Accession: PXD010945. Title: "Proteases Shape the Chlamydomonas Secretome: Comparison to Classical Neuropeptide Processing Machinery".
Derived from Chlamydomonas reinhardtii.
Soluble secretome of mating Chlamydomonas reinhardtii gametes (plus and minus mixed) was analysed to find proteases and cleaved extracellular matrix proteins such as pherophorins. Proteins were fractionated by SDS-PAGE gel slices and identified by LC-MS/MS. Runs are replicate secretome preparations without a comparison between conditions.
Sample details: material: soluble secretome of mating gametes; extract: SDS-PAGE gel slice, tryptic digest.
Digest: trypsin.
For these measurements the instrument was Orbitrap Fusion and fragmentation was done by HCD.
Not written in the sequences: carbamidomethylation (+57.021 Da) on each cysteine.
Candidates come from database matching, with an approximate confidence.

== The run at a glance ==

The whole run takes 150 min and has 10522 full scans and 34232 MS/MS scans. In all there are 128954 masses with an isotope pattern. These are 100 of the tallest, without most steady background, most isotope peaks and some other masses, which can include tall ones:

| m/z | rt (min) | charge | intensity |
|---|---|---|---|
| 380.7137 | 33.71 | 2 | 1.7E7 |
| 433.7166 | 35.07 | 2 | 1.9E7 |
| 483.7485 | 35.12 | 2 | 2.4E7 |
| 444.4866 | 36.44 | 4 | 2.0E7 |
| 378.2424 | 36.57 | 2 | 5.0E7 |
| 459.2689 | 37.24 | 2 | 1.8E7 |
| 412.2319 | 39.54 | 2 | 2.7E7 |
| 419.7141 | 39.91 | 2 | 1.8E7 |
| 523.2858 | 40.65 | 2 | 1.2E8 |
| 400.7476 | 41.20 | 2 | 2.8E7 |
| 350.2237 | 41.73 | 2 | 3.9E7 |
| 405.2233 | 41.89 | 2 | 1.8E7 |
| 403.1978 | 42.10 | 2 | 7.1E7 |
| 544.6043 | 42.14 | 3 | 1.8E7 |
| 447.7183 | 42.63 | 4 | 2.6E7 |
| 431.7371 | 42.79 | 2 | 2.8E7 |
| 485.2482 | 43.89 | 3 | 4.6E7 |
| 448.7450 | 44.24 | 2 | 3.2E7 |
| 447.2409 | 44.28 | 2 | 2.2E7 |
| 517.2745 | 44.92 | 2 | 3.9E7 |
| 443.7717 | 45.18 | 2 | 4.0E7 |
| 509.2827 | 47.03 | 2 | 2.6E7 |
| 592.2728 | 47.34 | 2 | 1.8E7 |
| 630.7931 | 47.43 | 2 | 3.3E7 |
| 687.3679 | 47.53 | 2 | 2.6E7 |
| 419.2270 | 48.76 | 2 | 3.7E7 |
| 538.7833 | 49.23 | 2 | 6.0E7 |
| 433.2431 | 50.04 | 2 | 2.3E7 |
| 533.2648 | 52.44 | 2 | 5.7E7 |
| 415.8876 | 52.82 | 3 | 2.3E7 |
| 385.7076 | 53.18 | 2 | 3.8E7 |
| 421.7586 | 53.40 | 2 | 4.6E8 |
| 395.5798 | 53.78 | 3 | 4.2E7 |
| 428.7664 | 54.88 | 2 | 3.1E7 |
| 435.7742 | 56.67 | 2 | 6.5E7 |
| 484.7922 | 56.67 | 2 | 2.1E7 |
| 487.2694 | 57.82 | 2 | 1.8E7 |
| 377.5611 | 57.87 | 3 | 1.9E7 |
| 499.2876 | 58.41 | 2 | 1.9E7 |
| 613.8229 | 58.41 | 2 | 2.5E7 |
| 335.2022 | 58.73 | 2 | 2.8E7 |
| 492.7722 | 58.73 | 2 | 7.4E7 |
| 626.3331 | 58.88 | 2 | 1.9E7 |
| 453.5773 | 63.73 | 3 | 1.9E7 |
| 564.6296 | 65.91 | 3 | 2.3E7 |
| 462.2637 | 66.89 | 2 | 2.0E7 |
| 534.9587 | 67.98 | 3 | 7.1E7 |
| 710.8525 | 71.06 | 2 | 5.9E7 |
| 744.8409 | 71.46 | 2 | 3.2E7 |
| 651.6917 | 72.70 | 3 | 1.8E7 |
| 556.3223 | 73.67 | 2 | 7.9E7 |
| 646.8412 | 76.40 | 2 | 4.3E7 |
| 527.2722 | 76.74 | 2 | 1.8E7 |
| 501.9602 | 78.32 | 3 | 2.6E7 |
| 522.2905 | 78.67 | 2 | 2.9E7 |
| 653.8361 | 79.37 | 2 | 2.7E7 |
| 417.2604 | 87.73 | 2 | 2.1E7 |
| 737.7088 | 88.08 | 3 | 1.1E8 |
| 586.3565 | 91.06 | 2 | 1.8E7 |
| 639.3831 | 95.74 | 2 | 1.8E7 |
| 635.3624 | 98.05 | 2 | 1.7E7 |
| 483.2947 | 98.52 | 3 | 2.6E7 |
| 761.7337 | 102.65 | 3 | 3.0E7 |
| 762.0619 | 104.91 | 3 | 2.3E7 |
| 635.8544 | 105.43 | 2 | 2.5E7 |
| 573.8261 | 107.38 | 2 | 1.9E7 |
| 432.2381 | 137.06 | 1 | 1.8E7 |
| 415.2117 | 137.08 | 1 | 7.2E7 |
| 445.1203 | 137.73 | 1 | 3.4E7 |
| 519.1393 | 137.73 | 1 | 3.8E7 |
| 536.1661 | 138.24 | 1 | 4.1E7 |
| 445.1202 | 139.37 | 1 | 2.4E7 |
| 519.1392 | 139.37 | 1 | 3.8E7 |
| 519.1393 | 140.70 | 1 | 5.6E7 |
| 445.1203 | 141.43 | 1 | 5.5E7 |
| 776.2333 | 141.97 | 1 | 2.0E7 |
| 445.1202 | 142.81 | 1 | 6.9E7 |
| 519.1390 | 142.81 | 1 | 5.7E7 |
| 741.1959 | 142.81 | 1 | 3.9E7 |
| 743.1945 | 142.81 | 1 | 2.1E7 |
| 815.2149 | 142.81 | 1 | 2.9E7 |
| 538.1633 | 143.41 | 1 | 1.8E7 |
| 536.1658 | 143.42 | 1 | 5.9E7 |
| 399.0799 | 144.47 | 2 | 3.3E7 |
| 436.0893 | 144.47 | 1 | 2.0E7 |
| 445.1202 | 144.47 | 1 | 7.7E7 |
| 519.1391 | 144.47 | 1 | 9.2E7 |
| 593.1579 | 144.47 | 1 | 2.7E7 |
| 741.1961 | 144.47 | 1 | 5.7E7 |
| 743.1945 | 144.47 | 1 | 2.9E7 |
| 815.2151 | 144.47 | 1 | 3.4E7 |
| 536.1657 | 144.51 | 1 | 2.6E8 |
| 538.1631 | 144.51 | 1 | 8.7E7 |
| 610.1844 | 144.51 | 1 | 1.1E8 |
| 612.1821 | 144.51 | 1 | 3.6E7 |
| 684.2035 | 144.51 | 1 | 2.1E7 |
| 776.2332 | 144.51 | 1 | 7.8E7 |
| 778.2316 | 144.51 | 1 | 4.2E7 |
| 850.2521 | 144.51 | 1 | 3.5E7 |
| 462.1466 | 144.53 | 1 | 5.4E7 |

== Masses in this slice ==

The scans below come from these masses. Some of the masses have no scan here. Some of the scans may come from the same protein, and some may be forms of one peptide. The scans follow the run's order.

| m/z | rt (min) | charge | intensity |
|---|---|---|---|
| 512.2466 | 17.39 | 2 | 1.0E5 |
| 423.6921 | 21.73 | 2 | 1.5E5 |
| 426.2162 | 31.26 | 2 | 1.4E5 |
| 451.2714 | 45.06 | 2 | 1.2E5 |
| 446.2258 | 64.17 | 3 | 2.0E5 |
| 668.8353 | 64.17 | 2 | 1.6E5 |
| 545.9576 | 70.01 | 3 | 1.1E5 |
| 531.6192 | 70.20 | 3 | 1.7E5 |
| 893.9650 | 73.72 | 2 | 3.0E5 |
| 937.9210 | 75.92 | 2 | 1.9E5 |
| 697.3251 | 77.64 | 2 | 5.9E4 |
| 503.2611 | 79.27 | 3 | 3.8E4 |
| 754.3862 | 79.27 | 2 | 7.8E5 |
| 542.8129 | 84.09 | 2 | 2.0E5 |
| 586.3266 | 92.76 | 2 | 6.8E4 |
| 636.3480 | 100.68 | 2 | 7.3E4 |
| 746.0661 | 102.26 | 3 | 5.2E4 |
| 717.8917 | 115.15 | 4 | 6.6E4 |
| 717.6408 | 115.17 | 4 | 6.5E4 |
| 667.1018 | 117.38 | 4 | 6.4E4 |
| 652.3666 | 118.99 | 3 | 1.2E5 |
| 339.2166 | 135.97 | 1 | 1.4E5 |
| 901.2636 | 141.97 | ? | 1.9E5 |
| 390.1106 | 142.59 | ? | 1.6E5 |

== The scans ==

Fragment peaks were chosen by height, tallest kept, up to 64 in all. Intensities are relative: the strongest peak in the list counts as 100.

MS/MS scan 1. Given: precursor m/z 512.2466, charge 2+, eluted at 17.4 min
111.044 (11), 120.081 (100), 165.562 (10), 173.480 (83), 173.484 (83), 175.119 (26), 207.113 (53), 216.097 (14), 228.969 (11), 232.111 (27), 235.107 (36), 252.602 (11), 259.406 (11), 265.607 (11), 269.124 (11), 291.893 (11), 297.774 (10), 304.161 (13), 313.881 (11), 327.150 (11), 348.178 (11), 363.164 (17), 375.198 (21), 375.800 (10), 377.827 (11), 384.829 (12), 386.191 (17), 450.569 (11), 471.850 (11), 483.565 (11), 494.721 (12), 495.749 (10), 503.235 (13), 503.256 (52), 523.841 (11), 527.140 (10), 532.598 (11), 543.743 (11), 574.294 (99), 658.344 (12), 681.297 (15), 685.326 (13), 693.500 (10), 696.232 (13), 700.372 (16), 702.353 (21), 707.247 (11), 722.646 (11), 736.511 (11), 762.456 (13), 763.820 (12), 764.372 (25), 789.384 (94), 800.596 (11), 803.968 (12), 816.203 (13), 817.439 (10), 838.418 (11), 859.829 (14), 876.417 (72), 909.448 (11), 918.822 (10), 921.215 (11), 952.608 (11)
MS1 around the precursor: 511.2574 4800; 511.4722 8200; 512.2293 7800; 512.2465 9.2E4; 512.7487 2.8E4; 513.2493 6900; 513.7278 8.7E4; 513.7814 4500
Fragment ions:
175.119 → y1 +R
304.161 → y2 +E
375.198 → y3 +A
503.256 → y4 +Q
574.294 → y5 +A
702.353 → y6 +Q
789.384 → y7 +S
876.417 → y8 +S
235.107 → b2 +FS
685.326 → y6-NH3
386.191 → y7-H2O^2+
207.113 → a2
503.235 → p-H2O^2+
216.097 → int. SQ
120.081 → imm(F)
Peptide: FSSQAQAER [confident, 99%]
From: Stress-response A/B barrel domain-containing protein (CHLRE_14g625000v5, A0A2K3CY98)

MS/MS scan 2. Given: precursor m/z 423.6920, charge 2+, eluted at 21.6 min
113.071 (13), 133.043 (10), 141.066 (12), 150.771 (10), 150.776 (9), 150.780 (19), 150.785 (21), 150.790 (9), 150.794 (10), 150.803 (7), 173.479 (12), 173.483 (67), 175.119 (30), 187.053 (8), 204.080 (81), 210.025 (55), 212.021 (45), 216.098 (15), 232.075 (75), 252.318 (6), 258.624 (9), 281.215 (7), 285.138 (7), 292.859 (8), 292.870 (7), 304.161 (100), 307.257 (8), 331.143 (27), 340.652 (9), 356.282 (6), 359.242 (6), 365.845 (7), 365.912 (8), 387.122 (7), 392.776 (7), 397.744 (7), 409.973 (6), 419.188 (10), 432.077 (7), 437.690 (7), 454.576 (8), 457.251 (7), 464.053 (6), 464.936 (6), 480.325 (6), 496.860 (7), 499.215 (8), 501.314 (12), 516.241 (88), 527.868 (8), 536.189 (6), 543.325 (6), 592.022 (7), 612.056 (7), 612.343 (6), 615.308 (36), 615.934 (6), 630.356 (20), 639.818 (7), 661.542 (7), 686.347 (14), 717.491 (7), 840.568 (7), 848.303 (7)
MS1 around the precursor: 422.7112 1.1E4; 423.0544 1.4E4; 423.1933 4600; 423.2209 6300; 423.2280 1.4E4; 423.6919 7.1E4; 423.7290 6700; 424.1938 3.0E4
Fragment ions:
175.119 → y1 +R
304.161 → y2 +E
419.188 → y3 +D
516.241 → y4 +P
258.624 → y4^2+
615.308 → y5 +V
686.347 → y6 +A
232.075 → b2 +CA
331.143 → b3 +V
499.215 → y4-NH3
133.043 → a1
204.080 → a2
Peptide: CAVPDER [confident, 99%]
From: Obg-like ATPase 1 (CHLRE_02g083600v5, A8I882)

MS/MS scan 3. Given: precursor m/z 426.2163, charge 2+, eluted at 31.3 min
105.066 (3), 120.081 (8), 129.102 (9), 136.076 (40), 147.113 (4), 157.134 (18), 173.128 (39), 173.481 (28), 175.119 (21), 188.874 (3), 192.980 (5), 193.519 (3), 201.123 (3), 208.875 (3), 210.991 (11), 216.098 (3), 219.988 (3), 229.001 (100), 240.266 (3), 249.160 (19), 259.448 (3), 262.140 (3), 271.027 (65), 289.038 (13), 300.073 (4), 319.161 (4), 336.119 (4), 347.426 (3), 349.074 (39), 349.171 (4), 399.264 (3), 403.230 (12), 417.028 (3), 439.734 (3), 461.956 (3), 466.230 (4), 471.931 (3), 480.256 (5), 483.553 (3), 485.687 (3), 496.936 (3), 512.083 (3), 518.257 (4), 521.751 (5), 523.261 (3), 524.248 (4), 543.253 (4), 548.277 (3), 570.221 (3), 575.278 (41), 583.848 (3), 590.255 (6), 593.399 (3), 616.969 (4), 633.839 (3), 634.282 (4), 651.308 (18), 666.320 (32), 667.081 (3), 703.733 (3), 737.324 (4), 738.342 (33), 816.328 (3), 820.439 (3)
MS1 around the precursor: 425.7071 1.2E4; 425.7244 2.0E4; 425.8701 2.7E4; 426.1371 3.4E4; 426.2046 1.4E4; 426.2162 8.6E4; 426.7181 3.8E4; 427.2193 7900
Fragment ions:
175.119 → y1 +R
403.230 → y3 +VE
518.257 → y4 +D
575.278 → y5 +G
738.342 → y6 +Y
548.277 → b5
249.160 → a2
336.119 → int. YGD
136.076 → imm(Y)
Peptide: IYGDVER [fairly confident, 95%]
From: Peptide deformylase (CHLRE_01g039750v5, A8HMG1)

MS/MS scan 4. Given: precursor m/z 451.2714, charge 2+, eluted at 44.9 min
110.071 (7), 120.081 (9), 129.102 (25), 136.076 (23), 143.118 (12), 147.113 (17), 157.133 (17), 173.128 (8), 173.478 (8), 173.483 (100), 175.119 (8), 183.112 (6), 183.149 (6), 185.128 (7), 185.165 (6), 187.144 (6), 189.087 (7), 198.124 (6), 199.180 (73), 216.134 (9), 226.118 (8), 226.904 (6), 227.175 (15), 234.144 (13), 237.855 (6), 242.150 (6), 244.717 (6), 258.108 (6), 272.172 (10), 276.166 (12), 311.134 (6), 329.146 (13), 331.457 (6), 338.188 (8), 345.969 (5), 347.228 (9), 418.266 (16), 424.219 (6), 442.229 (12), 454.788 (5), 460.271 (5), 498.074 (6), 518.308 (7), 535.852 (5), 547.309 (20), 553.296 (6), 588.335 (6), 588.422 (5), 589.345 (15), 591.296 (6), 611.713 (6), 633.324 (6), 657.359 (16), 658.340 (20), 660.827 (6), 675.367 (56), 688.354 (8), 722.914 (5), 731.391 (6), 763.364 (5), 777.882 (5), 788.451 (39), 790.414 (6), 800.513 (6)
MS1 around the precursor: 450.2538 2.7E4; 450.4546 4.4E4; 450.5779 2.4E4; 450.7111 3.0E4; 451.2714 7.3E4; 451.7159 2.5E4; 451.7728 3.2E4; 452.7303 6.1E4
Fragment ions:
147.113 → y1 +K
234.144 → y2 +S
347.228 → y3 +L
418.266 → y4 +A
547.309 → y5 +E
675.367 → y6 +Q
338.188 → y6^2+
788.451 → y7 +L
227.175 → b2 +IL
129.102 → y1-H2O
216.134 → y2-H2O
657.359 → y6-H2O
658.340 → y6-NH3
199.180 → a2
311.134 → int. QEA-H2O
329.146 → int. QEA
442.229 → int. LQEA
Peptide: ILQEALSK [confident, 99%]
From: Cilia- and flagella-associated protein 53 (CFAP53, A8IRJ7)

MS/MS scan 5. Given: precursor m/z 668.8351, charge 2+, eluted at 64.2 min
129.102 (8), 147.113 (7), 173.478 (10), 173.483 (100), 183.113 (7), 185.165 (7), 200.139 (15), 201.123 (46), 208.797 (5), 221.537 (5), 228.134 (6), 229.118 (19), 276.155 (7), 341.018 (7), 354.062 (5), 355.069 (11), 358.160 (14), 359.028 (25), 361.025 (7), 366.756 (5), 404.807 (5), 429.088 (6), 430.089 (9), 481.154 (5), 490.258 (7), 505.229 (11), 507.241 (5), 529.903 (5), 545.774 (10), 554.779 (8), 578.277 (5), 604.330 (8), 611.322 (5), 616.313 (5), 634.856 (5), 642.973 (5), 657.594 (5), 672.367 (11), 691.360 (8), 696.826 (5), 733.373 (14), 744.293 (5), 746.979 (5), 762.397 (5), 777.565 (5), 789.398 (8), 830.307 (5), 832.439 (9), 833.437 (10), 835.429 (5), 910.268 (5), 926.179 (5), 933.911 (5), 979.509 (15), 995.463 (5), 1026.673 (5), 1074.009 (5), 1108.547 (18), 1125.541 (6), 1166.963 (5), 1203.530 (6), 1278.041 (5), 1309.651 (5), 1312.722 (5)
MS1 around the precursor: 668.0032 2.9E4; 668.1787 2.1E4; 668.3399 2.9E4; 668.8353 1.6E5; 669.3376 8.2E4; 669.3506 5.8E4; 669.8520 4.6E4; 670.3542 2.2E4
Fragment ions:
147.113 → y1 +K
276.155 → y2 +E
604.330 → y5 +KAE
733.373 → y6 +E
832.439 → y7 +V
979.509 → y8 +F
490.258 → y8^2+
1108.547 → y9 +E
554.779 → y9^2+
611.322 → y10^2+ +L
229.118 → b2 +DL
358.160 → b3 +E
505.229 → b4 +F
129.102 → y1-H2O
545.774 → y9-H2O^2+
201.123 → a2
Peptide: DLEFVEKAEEK [confident, 99%]
From: Obg-like ATPase 1 (CHLRE_02g083600v5, A8I882)
Further peaks fit a co-eluting peptide: VLYEAALAGSDTK (2+, m/z 669.35): y5 507.241, y6 578.277, y7 691.360, y8 762.397, y9 833.437, y11 1125.541

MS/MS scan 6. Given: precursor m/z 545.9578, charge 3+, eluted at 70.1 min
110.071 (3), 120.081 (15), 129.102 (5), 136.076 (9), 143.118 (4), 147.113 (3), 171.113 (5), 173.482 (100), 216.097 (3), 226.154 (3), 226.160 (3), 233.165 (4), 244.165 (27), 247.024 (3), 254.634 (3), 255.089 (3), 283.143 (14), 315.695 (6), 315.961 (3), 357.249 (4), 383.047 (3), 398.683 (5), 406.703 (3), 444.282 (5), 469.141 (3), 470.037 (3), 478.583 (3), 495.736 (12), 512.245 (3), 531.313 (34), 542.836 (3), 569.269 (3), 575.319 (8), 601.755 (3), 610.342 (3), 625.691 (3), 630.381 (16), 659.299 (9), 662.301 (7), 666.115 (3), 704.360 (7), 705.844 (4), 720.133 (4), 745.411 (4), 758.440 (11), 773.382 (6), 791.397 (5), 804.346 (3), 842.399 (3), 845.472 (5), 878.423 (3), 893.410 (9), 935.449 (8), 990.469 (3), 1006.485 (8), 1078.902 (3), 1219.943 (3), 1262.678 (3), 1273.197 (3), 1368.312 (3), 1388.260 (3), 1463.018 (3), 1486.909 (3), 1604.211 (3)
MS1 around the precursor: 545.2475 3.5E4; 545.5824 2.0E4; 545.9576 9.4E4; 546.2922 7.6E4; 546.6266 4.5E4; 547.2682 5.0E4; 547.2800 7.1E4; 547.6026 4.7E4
Fragment ions:
147.113 → y1 +K
244.165 → y2 +P
357.249 → y3 +L
444.282 → y4 +S
531.313 → y5 +S
630.381 → y6 +V
315.695 → y6^2+
758.440 → y8 +GA
845.472 → y9 +S
575.319 → b5
704.360 → b6 +E
791.397 → b7 +S
878.423 → b8 +S
935.449 → b9 +G
1006.485 → b10 +A
129.102 → y1-H2O
226.154 → y2-H2O
773.382 → b7-H2O
216.097 → int. SGA
120.081 → imm(F)
Peptide: KAFLDESSGAVSSLPK [confident, 99%]
From: Obg-like ATPase 1 (CHLRE_02g083600v5, A8I882)

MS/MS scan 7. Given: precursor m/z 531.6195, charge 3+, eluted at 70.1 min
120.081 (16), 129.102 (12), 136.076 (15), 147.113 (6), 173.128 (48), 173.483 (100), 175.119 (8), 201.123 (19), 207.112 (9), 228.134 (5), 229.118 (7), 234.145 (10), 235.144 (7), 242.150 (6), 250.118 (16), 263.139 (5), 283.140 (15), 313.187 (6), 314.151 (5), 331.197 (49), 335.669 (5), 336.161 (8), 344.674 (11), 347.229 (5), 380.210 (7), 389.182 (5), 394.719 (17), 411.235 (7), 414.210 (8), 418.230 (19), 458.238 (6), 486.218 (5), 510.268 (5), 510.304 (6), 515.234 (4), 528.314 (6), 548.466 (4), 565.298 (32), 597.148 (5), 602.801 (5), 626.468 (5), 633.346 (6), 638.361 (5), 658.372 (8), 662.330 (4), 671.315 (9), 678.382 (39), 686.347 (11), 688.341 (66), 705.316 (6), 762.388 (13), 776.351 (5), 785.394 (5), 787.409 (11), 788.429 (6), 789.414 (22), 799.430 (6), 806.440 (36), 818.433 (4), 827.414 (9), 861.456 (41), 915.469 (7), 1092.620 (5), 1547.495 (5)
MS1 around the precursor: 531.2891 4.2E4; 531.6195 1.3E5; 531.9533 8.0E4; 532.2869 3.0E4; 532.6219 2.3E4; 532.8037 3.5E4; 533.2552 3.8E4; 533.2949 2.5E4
Fragment ions:
147.113 → y1 +K
234.145 → y2 +S
331.197 → y3 +P
418.230 → y4 +S
565.298 → y5 +F
678.382 → y6 +L
806.440 → y7 +Q
658.372 → y12^2+
688.341 → b6
344.674 → b6^2+
787.409 → b7 +V
915.469 → b8 +Q
458.238 → b8^2+
129.102 → y1-H2O
313.187 → y3-H2O
788.429 → y7-H2O
789.414 → y7-NH3
394.719 → y7-H2O^2+
389.182 → b3-NH3
671.315 → b6-NH3
335.669 → b6-H2O^2+
336.161 → b6-NH3^2+
250.118 → a2
228.134 → int. VQ
242.150 → int. QL
283.140 → int. PNA
411.235 → int. KPNA
510.268 → int. PNAVQ
120.081 → imm(F)
136.076 → imm(Y)
Peptide: NYKPNAVQLFSPSK [confident, 99%]
From: GHMP kinase N-terminal domain-containing protein (CHLRE_02g145050v5, A8J0V1)

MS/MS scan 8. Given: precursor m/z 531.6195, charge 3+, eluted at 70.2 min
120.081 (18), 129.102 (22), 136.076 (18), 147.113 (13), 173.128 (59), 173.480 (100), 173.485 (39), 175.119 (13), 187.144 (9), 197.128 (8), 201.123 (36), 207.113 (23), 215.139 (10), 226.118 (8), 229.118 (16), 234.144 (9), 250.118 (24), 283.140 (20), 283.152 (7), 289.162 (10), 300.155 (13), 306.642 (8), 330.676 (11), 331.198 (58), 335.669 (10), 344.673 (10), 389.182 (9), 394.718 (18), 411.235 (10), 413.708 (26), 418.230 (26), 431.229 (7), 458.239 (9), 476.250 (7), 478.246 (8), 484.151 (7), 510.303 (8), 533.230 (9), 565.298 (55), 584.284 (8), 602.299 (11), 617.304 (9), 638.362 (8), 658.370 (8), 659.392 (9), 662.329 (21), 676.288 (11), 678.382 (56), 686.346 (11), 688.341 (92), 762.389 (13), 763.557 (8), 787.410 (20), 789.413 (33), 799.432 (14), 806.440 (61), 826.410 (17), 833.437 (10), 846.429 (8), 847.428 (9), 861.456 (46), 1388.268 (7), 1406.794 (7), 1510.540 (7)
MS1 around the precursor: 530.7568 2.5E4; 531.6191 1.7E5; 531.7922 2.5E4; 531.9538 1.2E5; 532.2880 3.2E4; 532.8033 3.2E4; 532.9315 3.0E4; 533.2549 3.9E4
Same precursor as scan 7 and at about the same time. Recurring here: scan 7's y1, y2, y3, y4, y5, y6, y7 and y12^2+.
Fragment ions:
147.113 → y1 +K
234.144 → y2 +S
331.198 → y3 +P
418.230 → y4 +S
565.298 → y5 +F
283.152 → y5^2+
678.382 → y6 +L
806.440 → y7 +Q
658.370 → y12^2+
617.304 → b5
688.341 → b6 +A
344.673 → b6^2+
787.410 → b7 +V
458.239 → b8^2+ +Q
129.102 → y1-H2O
789.413 → y7-NH3
394.718 → y7-H2O^2+
389.182 → b3-NH3
335.669 → b6-H2O^2+
250.118 → a2
283.140 → int. PNA
411.235 → int. KPNA
476.250 → int. QLFS
120.081 → imm(F)
136.076 → imm(Y)
Peptide: NYKPNAVQLFSPSK [confident, 99%]
From: GHMP kinase N-terminal domain-containing protein (CHLRE_02g145050v5, A8J0V1)

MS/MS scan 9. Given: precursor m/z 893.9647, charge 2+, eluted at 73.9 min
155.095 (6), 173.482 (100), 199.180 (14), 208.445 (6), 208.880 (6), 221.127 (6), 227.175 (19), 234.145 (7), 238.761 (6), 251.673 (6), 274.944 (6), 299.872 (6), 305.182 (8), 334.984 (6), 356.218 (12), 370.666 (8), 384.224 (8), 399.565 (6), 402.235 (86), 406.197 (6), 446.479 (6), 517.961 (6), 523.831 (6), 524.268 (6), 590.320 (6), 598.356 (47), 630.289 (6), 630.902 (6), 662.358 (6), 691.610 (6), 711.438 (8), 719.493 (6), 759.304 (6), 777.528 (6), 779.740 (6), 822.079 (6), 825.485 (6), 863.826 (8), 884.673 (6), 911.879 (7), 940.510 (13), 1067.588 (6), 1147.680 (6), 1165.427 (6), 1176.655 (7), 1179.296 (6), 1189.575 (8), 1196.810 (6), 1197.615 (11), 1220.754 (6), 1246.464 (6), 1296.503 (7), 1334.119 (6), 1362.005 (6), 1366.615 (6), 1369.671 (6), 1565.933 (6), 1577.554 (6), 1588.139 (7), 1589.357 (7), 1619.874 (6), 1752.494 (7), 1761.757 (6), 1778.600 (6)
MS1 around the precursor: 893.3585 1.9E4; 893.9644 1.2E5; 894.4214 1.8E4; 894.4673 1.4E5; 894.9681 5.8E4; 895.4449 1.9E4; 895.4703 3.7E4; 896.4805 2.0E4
Fragment ions:
234.145 → y2 +SK
305.182 → y3 +A
590.320 → y5 +VW
1197.615 → b10
Peptide: WPAVWAAVCRVWASK [tentative, 50%]
From: Uncharacterized protein (CHLRE_07g332300v5, A0A2K3DJX6), if the peptide is right

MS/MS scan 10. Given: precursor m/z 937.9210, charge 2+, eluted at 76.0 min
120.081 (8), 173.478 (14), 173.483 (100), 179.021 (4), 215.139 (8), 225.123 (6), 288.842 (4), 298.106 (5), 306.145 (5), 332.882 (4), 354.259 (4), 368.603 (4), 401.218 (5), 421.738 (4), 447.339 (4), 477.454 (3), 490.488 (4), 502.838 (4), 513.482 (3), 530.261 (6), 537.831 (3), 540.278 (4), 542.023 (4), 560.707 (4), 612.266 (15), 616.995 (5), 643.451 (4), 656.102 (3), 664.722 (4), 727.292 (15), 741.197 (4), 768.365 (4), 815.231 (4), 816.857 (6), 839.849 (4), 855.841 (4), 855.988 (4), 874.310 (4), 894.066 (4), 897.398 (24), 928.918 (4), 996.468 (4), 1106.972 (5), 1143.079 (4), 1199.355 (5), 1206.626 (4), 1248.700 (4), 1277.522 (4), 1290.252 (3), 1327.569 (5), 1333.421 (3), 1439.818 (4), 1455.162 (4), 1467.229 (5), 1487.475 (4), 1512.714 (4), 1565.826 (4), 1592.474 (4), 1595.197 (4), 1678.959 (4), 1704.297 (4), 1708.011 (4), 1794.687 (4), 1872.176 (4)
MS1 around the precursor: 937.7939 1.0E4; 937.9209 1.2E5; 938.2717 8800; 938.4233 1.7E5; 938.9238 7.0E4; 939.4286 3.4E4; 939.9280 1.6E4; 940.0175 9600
Fragment ions: no assignments
Peptide: none found

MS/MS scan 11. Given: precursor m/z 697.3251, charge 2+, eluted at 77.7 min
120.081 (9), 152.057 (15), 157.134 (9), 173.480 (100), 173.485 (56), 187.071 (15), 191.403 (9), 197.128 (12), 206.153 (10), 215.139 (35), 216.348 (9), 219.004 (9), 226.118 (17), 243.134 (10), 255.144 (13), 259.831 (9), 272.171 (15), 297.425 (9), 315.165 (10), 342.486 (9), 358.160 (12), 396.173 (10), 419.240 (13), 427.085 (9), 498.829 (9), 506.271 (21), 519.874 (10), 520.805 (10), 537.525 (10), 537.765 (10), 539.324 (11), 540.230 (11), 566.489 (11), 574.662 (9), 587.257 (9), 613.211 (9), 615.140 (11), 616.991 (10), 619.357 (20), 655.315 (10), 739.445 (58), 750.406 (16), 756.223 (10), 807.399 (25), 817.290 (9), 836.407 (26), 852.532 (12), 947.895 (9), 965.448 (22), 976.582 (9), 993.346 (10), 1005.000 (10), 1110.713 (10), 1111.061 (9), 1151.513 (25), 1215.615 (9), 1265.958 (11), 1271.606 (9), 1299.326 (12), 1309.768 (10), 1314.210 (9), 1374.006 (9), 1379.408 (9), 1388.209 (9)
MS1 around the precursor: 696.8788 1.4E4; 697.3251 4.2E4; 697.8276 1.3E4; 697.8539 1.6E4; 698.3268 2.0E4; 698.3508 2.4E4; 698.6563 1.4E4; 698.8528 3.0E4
Fragment ions:
272.171 → y2 +PR
419.240 → y3 +F
506.271 → y4 +S
619.357 → y5 +L
836.407 → y7 +GC
965.448 → y8 +E
1151.513 → y10 +GE
243.134 → b2 +EL
255.144 → y2-NH3
540.230 → b5-H2O
215.139 → a2
120.081 → imm(F)
Peptide: ELGEEGCLSFPR [confident, 99%]
From: Peptide deformylase (CHLRE_01g039750v5, A8HMG1)

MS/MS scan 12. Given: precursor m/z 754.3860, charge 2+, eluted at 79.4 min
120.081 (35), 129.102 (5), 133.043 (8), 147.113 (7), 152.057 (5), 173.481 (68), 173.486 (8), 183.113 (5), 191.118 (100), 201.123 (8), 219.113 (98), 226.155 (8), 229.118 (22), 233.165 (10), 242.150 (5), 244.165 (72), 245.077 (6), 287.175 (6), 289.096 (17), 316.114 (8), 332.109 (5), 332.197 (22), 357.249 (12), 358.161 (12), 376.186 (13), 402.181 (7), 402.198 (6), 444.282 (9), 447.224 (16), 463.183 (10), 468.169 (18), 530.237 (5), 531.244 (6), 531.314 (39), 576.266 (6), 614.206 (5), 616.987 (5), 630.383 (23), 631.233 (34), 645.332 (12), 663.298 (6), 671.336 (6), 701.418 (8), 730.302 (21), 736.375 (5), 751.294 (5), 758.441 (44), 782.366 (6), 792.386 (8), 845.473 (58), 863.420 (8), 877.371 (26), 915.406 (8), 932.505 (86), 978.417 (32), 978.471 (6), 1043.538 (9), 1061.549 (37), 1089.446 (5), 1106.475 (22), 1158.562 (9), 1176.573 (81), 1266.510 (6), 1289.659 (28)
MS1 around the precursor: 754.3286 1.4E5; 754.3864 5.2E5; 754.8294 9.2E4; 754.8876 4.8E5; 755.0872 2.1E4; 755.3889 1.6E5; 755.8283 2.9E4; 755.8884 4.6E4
Against scan 6, this peptide measures about 128.09 Da lighter. Recurring here: that scan's y1, y2, y3, y4, y5, y6, y8 and y9. Shifted by that mass: that scan's b5 to 447.224 (b4 here), b6 to 576.266 (b5 here), b7 to 663.298 (b6 here).
Fragment ions:
147.113 → y1 +K
244.165 → y2 +P
357.249 → y3 +L
444.282 → y4 +S
531.314 → y5 +S
630.383 → y6 +V
701.418 → y7 +A
758.441 → y8 +G
845.473 → y9 +S
932.505 → y10 +S
1061.549 → y11 +E
1176.573 → y12 +D
1289.659 → y13 +L
645.332 → y13^2+
219.113 → b2 +AF
332.197 → b3 +L
447.224 → b4 +D
576.266 → b5 +E
663.298 → b6 +S
129.102 → y1-H2O
226.155 → y2-H2O
1043.538 → y11-H2O
1158.562 → y12-H2O
191.118 → a2
183.113 → int. SL-H2O
201.123 → int. SL
229.118 → int. LD
245.077 → int. DE
332.109 → int. DES
358.161 → int. LDE
376.186 → int. FLD
120.081 → imm(F)
Peptide: AFLDESSGAVSSLPK [confident, 99%]
From: Obg-like ATPase 1 (CHLRE_02g083600v5, A8I882)

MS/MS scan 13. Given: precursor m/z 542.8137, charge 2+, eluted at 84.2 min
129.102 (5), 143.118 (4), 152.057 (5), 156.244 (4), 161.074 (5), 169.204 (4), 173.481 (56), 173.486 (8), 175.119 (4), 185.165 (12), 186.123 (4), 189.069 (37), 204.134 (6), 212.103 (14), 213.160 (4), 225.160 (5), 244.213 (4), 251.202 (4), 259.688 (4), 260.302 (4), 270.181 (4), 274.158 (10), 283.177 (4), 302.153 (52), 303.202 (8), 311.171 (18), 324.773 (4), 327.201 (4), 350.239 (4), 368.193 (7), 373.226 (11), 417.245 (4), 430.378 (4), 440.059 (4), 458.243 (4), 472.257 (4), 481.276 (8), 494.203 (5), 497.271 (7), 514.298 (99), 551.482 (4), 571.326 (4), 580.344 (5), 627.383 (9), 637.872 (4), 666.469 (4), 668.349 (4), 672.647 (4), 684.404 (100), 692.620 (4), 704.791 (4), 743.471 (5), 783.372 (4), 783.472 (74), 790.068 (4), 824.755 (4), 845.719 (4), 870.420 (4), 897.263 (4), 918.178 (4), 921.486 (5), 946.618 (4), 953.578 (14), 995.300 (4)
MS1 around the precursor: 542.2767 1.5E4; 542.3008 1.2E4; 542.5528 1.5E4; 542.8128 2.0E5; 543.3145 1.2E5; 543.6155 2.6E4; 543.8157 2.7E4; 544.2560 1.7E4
Fragment ions:
204.134 → y2 +GK
303.202 → y3 +V
417.245 → y4 +N
514.298 → y5 +P
627.383 → y6 +L
684.404 → y7 +G
783.472 → y8 +V
953.578 → y10 +GI
189.069 → b2 +MG
302.153 → b3 +I
458.243 → b5 +VG
571.326 → b6 +L
129.102 → y1-H2O
186.123 → y2-H2O
497.271 → y5-NH3
921.486 → b10-NH3
161.074 → a2
274.158 → a3
185.165 → int. IV-CO
212.103 → int. PN
213.160 → int. IV
270.181 → int. GIV
311.171 → int. PNV
327.201 → int. GIVG
368.193 → int. PNVG
Peptide: MGIVGLPNVGK [confident, 99%]
From: Obg-like ATPase 1 (CHLRE_02g083600v5, A8I882)

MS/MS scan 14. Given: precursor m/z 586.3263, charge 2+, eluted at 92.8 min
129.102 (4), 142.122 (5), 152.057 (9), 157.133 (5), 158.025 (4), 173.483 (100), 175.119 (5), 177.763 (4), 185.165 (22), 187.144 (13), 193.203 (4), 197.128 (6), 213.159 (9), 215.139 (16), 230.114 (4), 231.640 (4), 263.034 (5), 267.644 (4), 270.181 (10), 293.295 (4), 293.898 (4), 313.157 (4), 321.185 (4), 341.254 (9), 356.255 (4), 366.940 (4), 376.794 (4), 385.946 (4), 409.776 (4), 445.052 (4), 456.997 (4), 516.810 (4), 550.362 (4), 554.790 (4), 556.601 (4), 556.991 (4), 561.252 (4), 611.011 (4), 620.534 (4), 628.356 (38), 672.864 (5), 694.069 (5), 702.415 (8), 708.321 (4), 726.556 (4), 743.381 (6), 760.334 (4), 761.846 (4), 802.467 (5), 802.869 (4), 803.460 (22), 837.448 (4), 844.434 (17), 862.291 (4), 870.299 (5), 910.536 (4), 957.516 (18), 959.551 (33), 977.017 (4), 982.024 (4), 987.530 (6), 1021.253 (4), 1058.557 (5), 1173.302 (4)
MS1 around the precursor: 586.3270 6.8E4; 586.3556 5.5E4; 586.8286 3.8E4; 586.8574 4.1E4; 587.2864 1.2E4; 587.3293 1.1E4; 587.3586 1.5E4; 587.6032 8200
Fragment ions:
175.119 → y1 +R
628.356 → y5
743.381 → y6 +D
844.434 → y7 +T
957.516 → y8 +L
1058.557 → y9 +T
215.139 → b2 +LT
197.128 → b2-H2O
187.144 → a2
Peptide: LTLTDPWVAR [confident, 99%]
From: Peptide deformylase (CHLRE_01g039750v5, A8HMG1)
Further peaks fit a co-eluting peptide: VIGVTSLDIVR (2+, m/z 586.36): b2 213.159, b3 270.181, y6 702.415, y7 803.460, y9 959.551

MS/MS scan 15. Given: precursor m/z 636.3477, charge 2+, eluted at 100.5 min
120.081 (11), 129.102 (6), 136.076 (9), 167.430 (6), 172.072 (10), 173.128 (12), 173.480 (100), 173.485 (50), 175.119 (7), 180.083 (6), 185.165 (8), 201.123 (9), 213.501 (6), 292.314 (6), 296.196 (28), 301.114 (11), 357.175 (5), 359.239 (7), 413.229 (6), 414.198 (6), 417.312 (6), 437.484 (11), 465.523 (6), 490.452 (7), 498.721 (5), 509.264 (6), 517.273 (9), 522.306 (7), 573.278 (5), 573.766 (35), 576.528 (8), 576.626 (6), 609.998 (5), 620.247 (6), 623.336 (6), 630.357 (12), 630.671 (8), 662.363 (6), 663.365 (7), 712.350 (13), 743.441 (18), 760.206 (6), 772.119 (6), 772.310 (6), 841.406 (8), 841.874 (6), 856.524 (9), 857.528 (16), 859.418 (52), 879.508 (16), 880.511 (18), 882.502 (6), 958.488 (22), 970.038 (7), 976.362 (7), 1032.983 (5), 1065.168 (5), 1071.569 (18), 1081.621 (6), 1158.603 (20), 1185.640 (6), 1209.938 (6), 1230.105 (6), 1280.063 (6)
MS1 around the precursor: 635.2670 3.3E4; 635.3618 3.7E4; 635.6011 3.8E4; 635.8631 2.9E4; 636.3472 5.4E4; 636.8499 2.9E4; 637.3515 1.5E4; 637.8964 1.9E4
Fragment ions:
712.350 → y6
859.418 → y7 +F
958.488 → y8 +V
1071.569 → y9 +L
1158.603 → y10 +S
201.123 → b2 +IS
129.102 → y1-H2O
841.406 → y7-H2O
296.196 → b3-H2O
173.128 → a2
120.081 → imm(F)
Peptide: ISLVFTSTFEK [fairly confident, 95%]
From: Obg-like ATPase 1 (CHLRE_02g083600v5, A8I882)

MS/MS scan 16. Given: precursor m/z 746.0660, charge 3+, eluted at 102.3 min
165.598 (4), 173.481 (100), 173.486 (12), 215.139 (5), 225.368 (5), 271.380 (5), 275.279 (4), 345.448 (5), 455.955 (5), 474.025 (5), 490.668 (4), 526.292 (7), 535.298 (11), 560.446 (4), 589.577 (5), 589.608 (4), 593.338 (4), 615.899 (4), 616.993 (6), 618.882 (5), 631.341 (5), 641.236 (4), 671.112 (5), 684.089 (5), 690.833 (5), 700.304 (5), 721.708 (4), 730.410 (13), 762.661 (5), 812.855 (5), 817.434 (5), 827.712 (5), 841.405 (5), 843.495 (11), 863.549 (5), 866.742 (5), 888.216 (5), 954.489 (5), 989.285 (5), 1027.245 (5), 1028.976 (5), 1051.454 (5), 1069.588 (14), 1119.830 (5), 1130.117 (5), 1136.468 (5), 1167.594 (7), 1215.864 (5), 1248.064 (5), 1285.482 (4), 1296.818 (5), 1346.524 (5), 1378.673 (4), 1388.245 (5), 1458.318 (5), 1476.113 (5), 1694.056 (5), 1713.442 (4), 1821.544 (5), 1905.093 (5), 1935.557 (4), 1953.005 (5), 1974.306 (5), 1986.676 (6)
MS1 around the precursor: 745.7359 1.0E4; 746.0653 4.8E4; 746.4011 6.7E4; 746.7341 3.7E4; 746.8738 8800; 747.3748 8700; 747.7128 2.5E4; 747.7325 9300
Fragment ions:
631.341 → y6
730.410 → y7 +V
843.495 → y8 +I
1069.588 → y10 +PE
535.298 → y10^2+
841.405 → b8
954.489 → b9 +L
1167.594 → b11 +VN
526.292 → y10-H2O^2+
Peptide: DKPGNESILVNPEIVEQLGGK [fairly confident, 90%]
From: Peptide deformylase (CHLRE_01g039750v5, A8HMG1)

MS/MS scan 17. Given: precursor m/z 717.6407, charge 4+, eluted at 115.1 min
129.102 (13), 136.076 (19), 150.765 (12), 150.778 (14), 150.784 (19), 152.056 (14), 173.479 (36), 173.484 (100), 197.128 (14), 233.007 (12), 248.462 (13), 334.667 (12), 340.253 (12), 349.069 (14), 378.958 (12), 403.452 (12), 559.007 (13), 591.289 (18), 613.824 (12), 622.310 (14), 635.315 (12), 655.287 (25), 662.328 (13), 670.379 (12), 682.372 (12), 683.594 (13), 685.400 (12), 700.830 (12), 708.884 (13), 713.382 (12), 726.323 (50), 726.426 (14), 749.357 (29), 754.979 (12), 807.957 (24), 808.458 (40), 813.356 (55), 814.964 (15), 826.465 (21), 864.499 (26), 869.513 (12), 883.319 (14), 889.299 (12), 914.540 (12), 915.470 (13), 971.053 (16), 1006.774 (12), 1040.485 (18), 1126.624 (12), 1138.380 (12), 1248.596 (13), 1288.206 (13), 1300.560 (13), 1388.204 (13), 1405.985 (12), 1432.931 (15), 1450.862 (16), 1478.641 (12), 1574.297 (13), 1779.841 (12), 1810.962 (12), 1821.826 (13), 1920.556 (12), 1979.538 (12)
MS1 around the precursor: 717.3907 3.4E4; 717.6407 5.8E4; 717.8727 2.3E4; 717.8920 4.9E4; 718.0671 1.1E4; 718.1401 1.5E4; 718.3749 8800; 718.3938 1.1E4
Fragment ions:
655.287 → y5
726.323 → y6 +A
813.356 → y7 +S
1040.485 → y9 +NL
713.382 → b6
826.465 → b7 +I
726.426 → b13^2+
807.957 → b14^2+ +Y
864.499 → b15^2+ +L
971.053 → b17^2+ +VN
685.400 → b18^3+ +L
591.289 → y5-CH4SO
662.328 → y6-CH4SO
749.357 → y7-CH4SO
808.458 → b7-H2O
136.076 → imm(Y)
Peptide: EKLDNLITTKPVVYLVNLSAADFM(+15.99)R at M+1 [fairly confident, 90%]
From: Obg-like ATPase 1 (CHLRE_02g083600v5, A8I882)

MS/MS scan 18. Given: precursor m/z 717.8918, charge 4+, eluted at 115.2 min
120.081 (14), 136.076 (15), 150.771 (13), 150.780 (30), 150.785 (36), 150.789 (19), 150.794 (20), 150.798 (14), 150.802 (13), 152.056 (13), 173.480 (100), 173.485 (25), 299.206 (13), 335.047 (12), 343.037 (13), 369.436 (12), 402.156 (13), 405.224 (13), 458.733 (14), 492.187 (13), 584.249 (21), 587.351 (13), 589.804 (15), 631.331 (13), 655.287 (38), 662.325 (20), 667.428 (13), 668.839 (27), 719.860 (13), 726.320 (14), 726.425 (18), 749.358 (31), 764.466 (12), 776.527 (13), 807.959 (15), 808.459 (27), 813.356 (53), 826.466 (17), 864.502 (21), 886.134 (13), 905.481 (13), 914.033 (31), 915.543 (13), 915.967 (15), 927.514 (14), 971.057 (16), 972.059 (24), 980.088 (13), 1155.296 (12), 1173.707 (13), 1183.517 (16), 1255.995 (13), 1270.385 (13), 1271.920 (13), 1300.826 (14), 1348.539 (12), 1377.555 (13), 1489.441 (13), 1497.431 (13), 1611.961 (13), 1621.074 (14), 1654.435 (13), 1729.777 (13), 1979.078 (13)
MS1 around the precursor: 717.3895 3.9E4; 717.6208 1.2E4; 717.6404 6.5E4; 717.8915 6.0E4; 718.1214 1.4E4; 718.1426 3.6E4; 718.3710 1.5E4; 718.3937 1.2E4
Fragment ions:
584.249 → y4
655.287 → y5 +A
726.320 → y6 +A
813.356 → y7 +S
826.466 → b7
927.514 → b8 +T
726.425 → b13^2+
807.959 → b14^2+ +Y
864.502 → b15^2+ +L
914.033 → b16^2+ +V
971.057 → b17^2+ +N
662.325 → y6-CH4SO
749.358 → y7-CH4SO
808.459 → b7-H2O
405.224 → b7-NH3^2+
120.081 → imm(F)
136.076 → imm(Y)
Peptide: EKLDNLITTKPVVYLVNLSAADFM(+15.99)R at M+2 [fairly confident, 90%]
From: Obg-like ATPase 1 (CHLRE_02g083600v5, A8I882)

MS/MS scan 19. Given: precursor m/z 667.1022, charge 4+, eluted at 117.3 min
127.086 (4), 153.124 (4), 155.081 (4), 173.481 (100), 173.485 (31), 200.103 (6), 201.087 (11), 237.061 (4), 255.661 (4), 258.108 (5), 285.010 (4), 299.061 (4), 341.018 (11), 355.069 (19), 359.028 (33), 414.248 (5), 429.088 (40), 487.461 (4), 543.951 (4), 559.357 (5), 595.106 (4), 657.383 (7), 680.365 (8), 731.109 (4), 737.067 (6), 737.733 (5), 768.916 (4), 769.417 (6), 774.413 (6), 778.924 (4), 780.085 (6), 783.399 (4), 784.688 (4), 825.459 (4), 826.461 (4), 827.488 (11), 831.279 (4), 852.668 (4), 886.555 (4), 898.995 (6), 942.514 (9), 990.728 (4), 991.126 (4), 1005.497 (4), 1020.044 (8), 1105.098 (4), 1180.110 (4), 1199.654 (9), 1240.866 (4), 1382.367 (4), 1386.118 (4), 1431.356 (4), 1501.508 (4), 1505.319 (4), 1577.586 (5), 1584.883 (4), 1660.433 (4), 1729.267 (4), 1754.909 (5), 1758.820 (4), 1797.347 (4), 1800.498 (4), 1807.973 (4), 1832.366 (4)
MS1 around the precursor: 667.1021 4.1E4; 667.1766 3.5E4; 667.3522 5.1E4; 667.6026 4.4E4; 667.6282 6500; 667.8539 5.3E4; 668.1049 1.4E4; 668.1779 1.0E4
Fragment ions:
255.661 → y4^2+
657.383 → y5 +F
827.488 → y7 +GI
414.248 → y7^2+
942.514 → y8 +D
1199.654 → y11 +SAV
768.916 → y14^2+ +SHI
825.459 → y15^2+ +L
898.995 → y16^2+ +F
1020.044 → y19^2+ +GNA
680.365 → y19^3+
1105.098 → y21^2+ +GL
737.067 → y21^3+
200.103 → b3 +GAA
769.417 → y14^2+ isotope
Peptide: GAAEGAGLGNAFLSHISAVDGIFHVVR [fairly confident, 90%]
From: Obg-like ATPase 1 (CHLRE_02g083600v5, A8I882)

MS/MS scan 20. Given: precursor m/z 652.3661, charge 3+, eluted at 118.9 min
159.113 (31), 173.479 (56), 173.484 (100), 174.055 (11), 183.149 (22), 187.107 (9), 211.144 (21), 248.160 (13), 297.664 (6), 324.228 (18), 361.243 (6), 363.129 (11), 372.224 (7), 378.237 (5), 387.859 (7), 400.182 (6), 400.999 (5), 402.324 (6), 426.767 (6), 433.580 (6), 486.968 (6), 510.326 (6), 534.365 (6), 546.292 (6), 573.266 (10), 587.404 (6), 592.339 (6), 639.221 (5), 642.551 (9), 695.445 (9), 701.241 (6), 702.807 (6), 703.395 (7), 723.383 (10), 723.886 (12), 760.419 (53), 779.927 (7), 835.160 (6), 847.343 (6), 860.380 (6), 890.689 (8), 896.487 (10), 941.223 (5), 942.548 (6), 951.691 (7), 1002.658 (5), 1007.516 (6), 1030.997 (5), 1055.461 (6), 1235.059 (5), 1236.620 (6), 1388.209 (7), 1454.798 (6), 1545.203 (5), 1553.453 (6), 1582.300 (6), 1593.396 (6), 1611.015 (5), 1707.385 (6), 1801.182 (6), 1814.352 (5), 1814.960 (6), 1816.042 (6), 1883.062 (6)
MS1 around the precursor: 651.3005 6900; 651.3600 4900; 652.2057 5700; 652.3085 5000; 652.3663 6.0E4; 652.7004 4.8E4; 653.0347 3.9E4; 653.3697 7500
Fragment ions: no assignments
Peptide: unknown

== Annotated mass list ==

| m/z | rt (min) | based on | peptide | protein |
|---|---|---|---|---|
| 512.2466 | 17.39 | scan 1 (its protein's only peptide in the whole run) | FSSQAQAER | Stress-response A/B barrel domain-containing protein (A0A2K3CY98) (rests on one peptide) |
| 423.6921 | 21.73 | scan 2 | CAVPDER | Obg-like ATPase 1 (A8I882) |
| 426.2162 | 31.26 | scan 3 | IYGDVER | Peptide deformylase (A8HMG1) |
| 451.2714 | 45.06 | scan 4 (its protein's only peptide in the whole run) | ILQEALSK | CFAP53 (rests on one peptide) |
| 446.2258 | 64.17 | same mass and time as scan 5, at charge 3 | DLEFVEKAEEK | Obg-like ATPase 1 (A8I882) |
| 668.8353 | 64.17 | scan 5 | DLEFVEKAEEK | Obg-like ATPase 1 (A8I882) |
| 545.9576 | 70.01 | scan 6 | KAFLDESSGAVSSLPK | Obg-like ATPase 1 (A8I882) |
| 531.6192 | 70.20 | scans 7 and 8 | NYKPNAVQLFSPSK | GHMP kinase N-terminal domain-containing protein (A8J0V1) |
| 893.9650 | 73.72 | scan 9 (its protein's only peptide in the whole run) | WPAVWAAVCRVWASK (uncertain) | Uncharacterized protein (A0A2K3DJX6), if the peptide is right (rests on one peptide) |
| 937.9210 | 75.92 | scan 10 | not assigned | - |
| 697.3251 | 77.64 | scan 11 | ELGEEGCLSFPR | Peptide deformylase (A8HMG1) |
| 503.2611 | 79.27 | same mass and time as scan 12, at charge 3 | AFLDESSGAVSSLPK | Obg-like ATPase 1 (A8I882) |
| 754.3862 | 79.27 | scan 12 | AFLDESSGAVSSLPK | Obg-like ATPase 1 (A8I882) |
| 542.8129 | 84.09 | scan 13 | MGIVGLPNVGK | Obg-like ATPase 1 (A8I882) |
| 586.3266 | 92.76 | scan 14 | LTLTDPWVAR | Peptide deformylase (A8HMG1) |
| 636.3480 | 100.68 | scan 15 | ISLVFTSTFEK | Obg-like ATPase 1 (A8I882) |
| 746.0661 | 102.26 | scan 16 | DKPGNESILVNPEIVEQLGGK | Peptide deformylase (A8HMG1) |
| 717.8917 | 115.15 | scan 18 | EKLDNLITTKPVVYLVNLSAADFM(+15.99)R at M+2 | Obg-like ATPase 1 (A8I882) |
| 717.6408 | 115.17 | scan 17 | EKLDNLITTKPVVYLVNLSAADFM(+15.99)R at M+1 | Obg-like ATPase 1 (A8I882) |
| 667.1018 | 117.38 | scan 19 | GAAEGAGLGNAFLSHISAVDGIFHVVR | Obg-like ATPase 1 (A8I882) |
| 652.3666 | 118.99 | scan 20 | not assigned | - |
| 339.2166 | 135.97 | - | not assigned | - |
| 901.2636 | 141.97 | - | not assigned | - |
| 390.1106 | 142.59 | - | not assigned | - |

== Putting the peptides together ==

- Scans 2, 5, 6, 12, 13, 15, 17, 18 and 19: 8 peptides of Obg-like ATPase 1 (CHLRE_02g083600v5, A8I882). These scans cover residues 27-37, 66-72, 101-127, 158-168, 181-191, 217-241 and 284-299 of its 403 residues.
- Scans 3, 11, 14 and 16: 4 peptides of Peptide deformylase (CHLRE_01g039750v5, A8HMG1). These scans cover residues 119-158 and 176-185 of its 248 residues.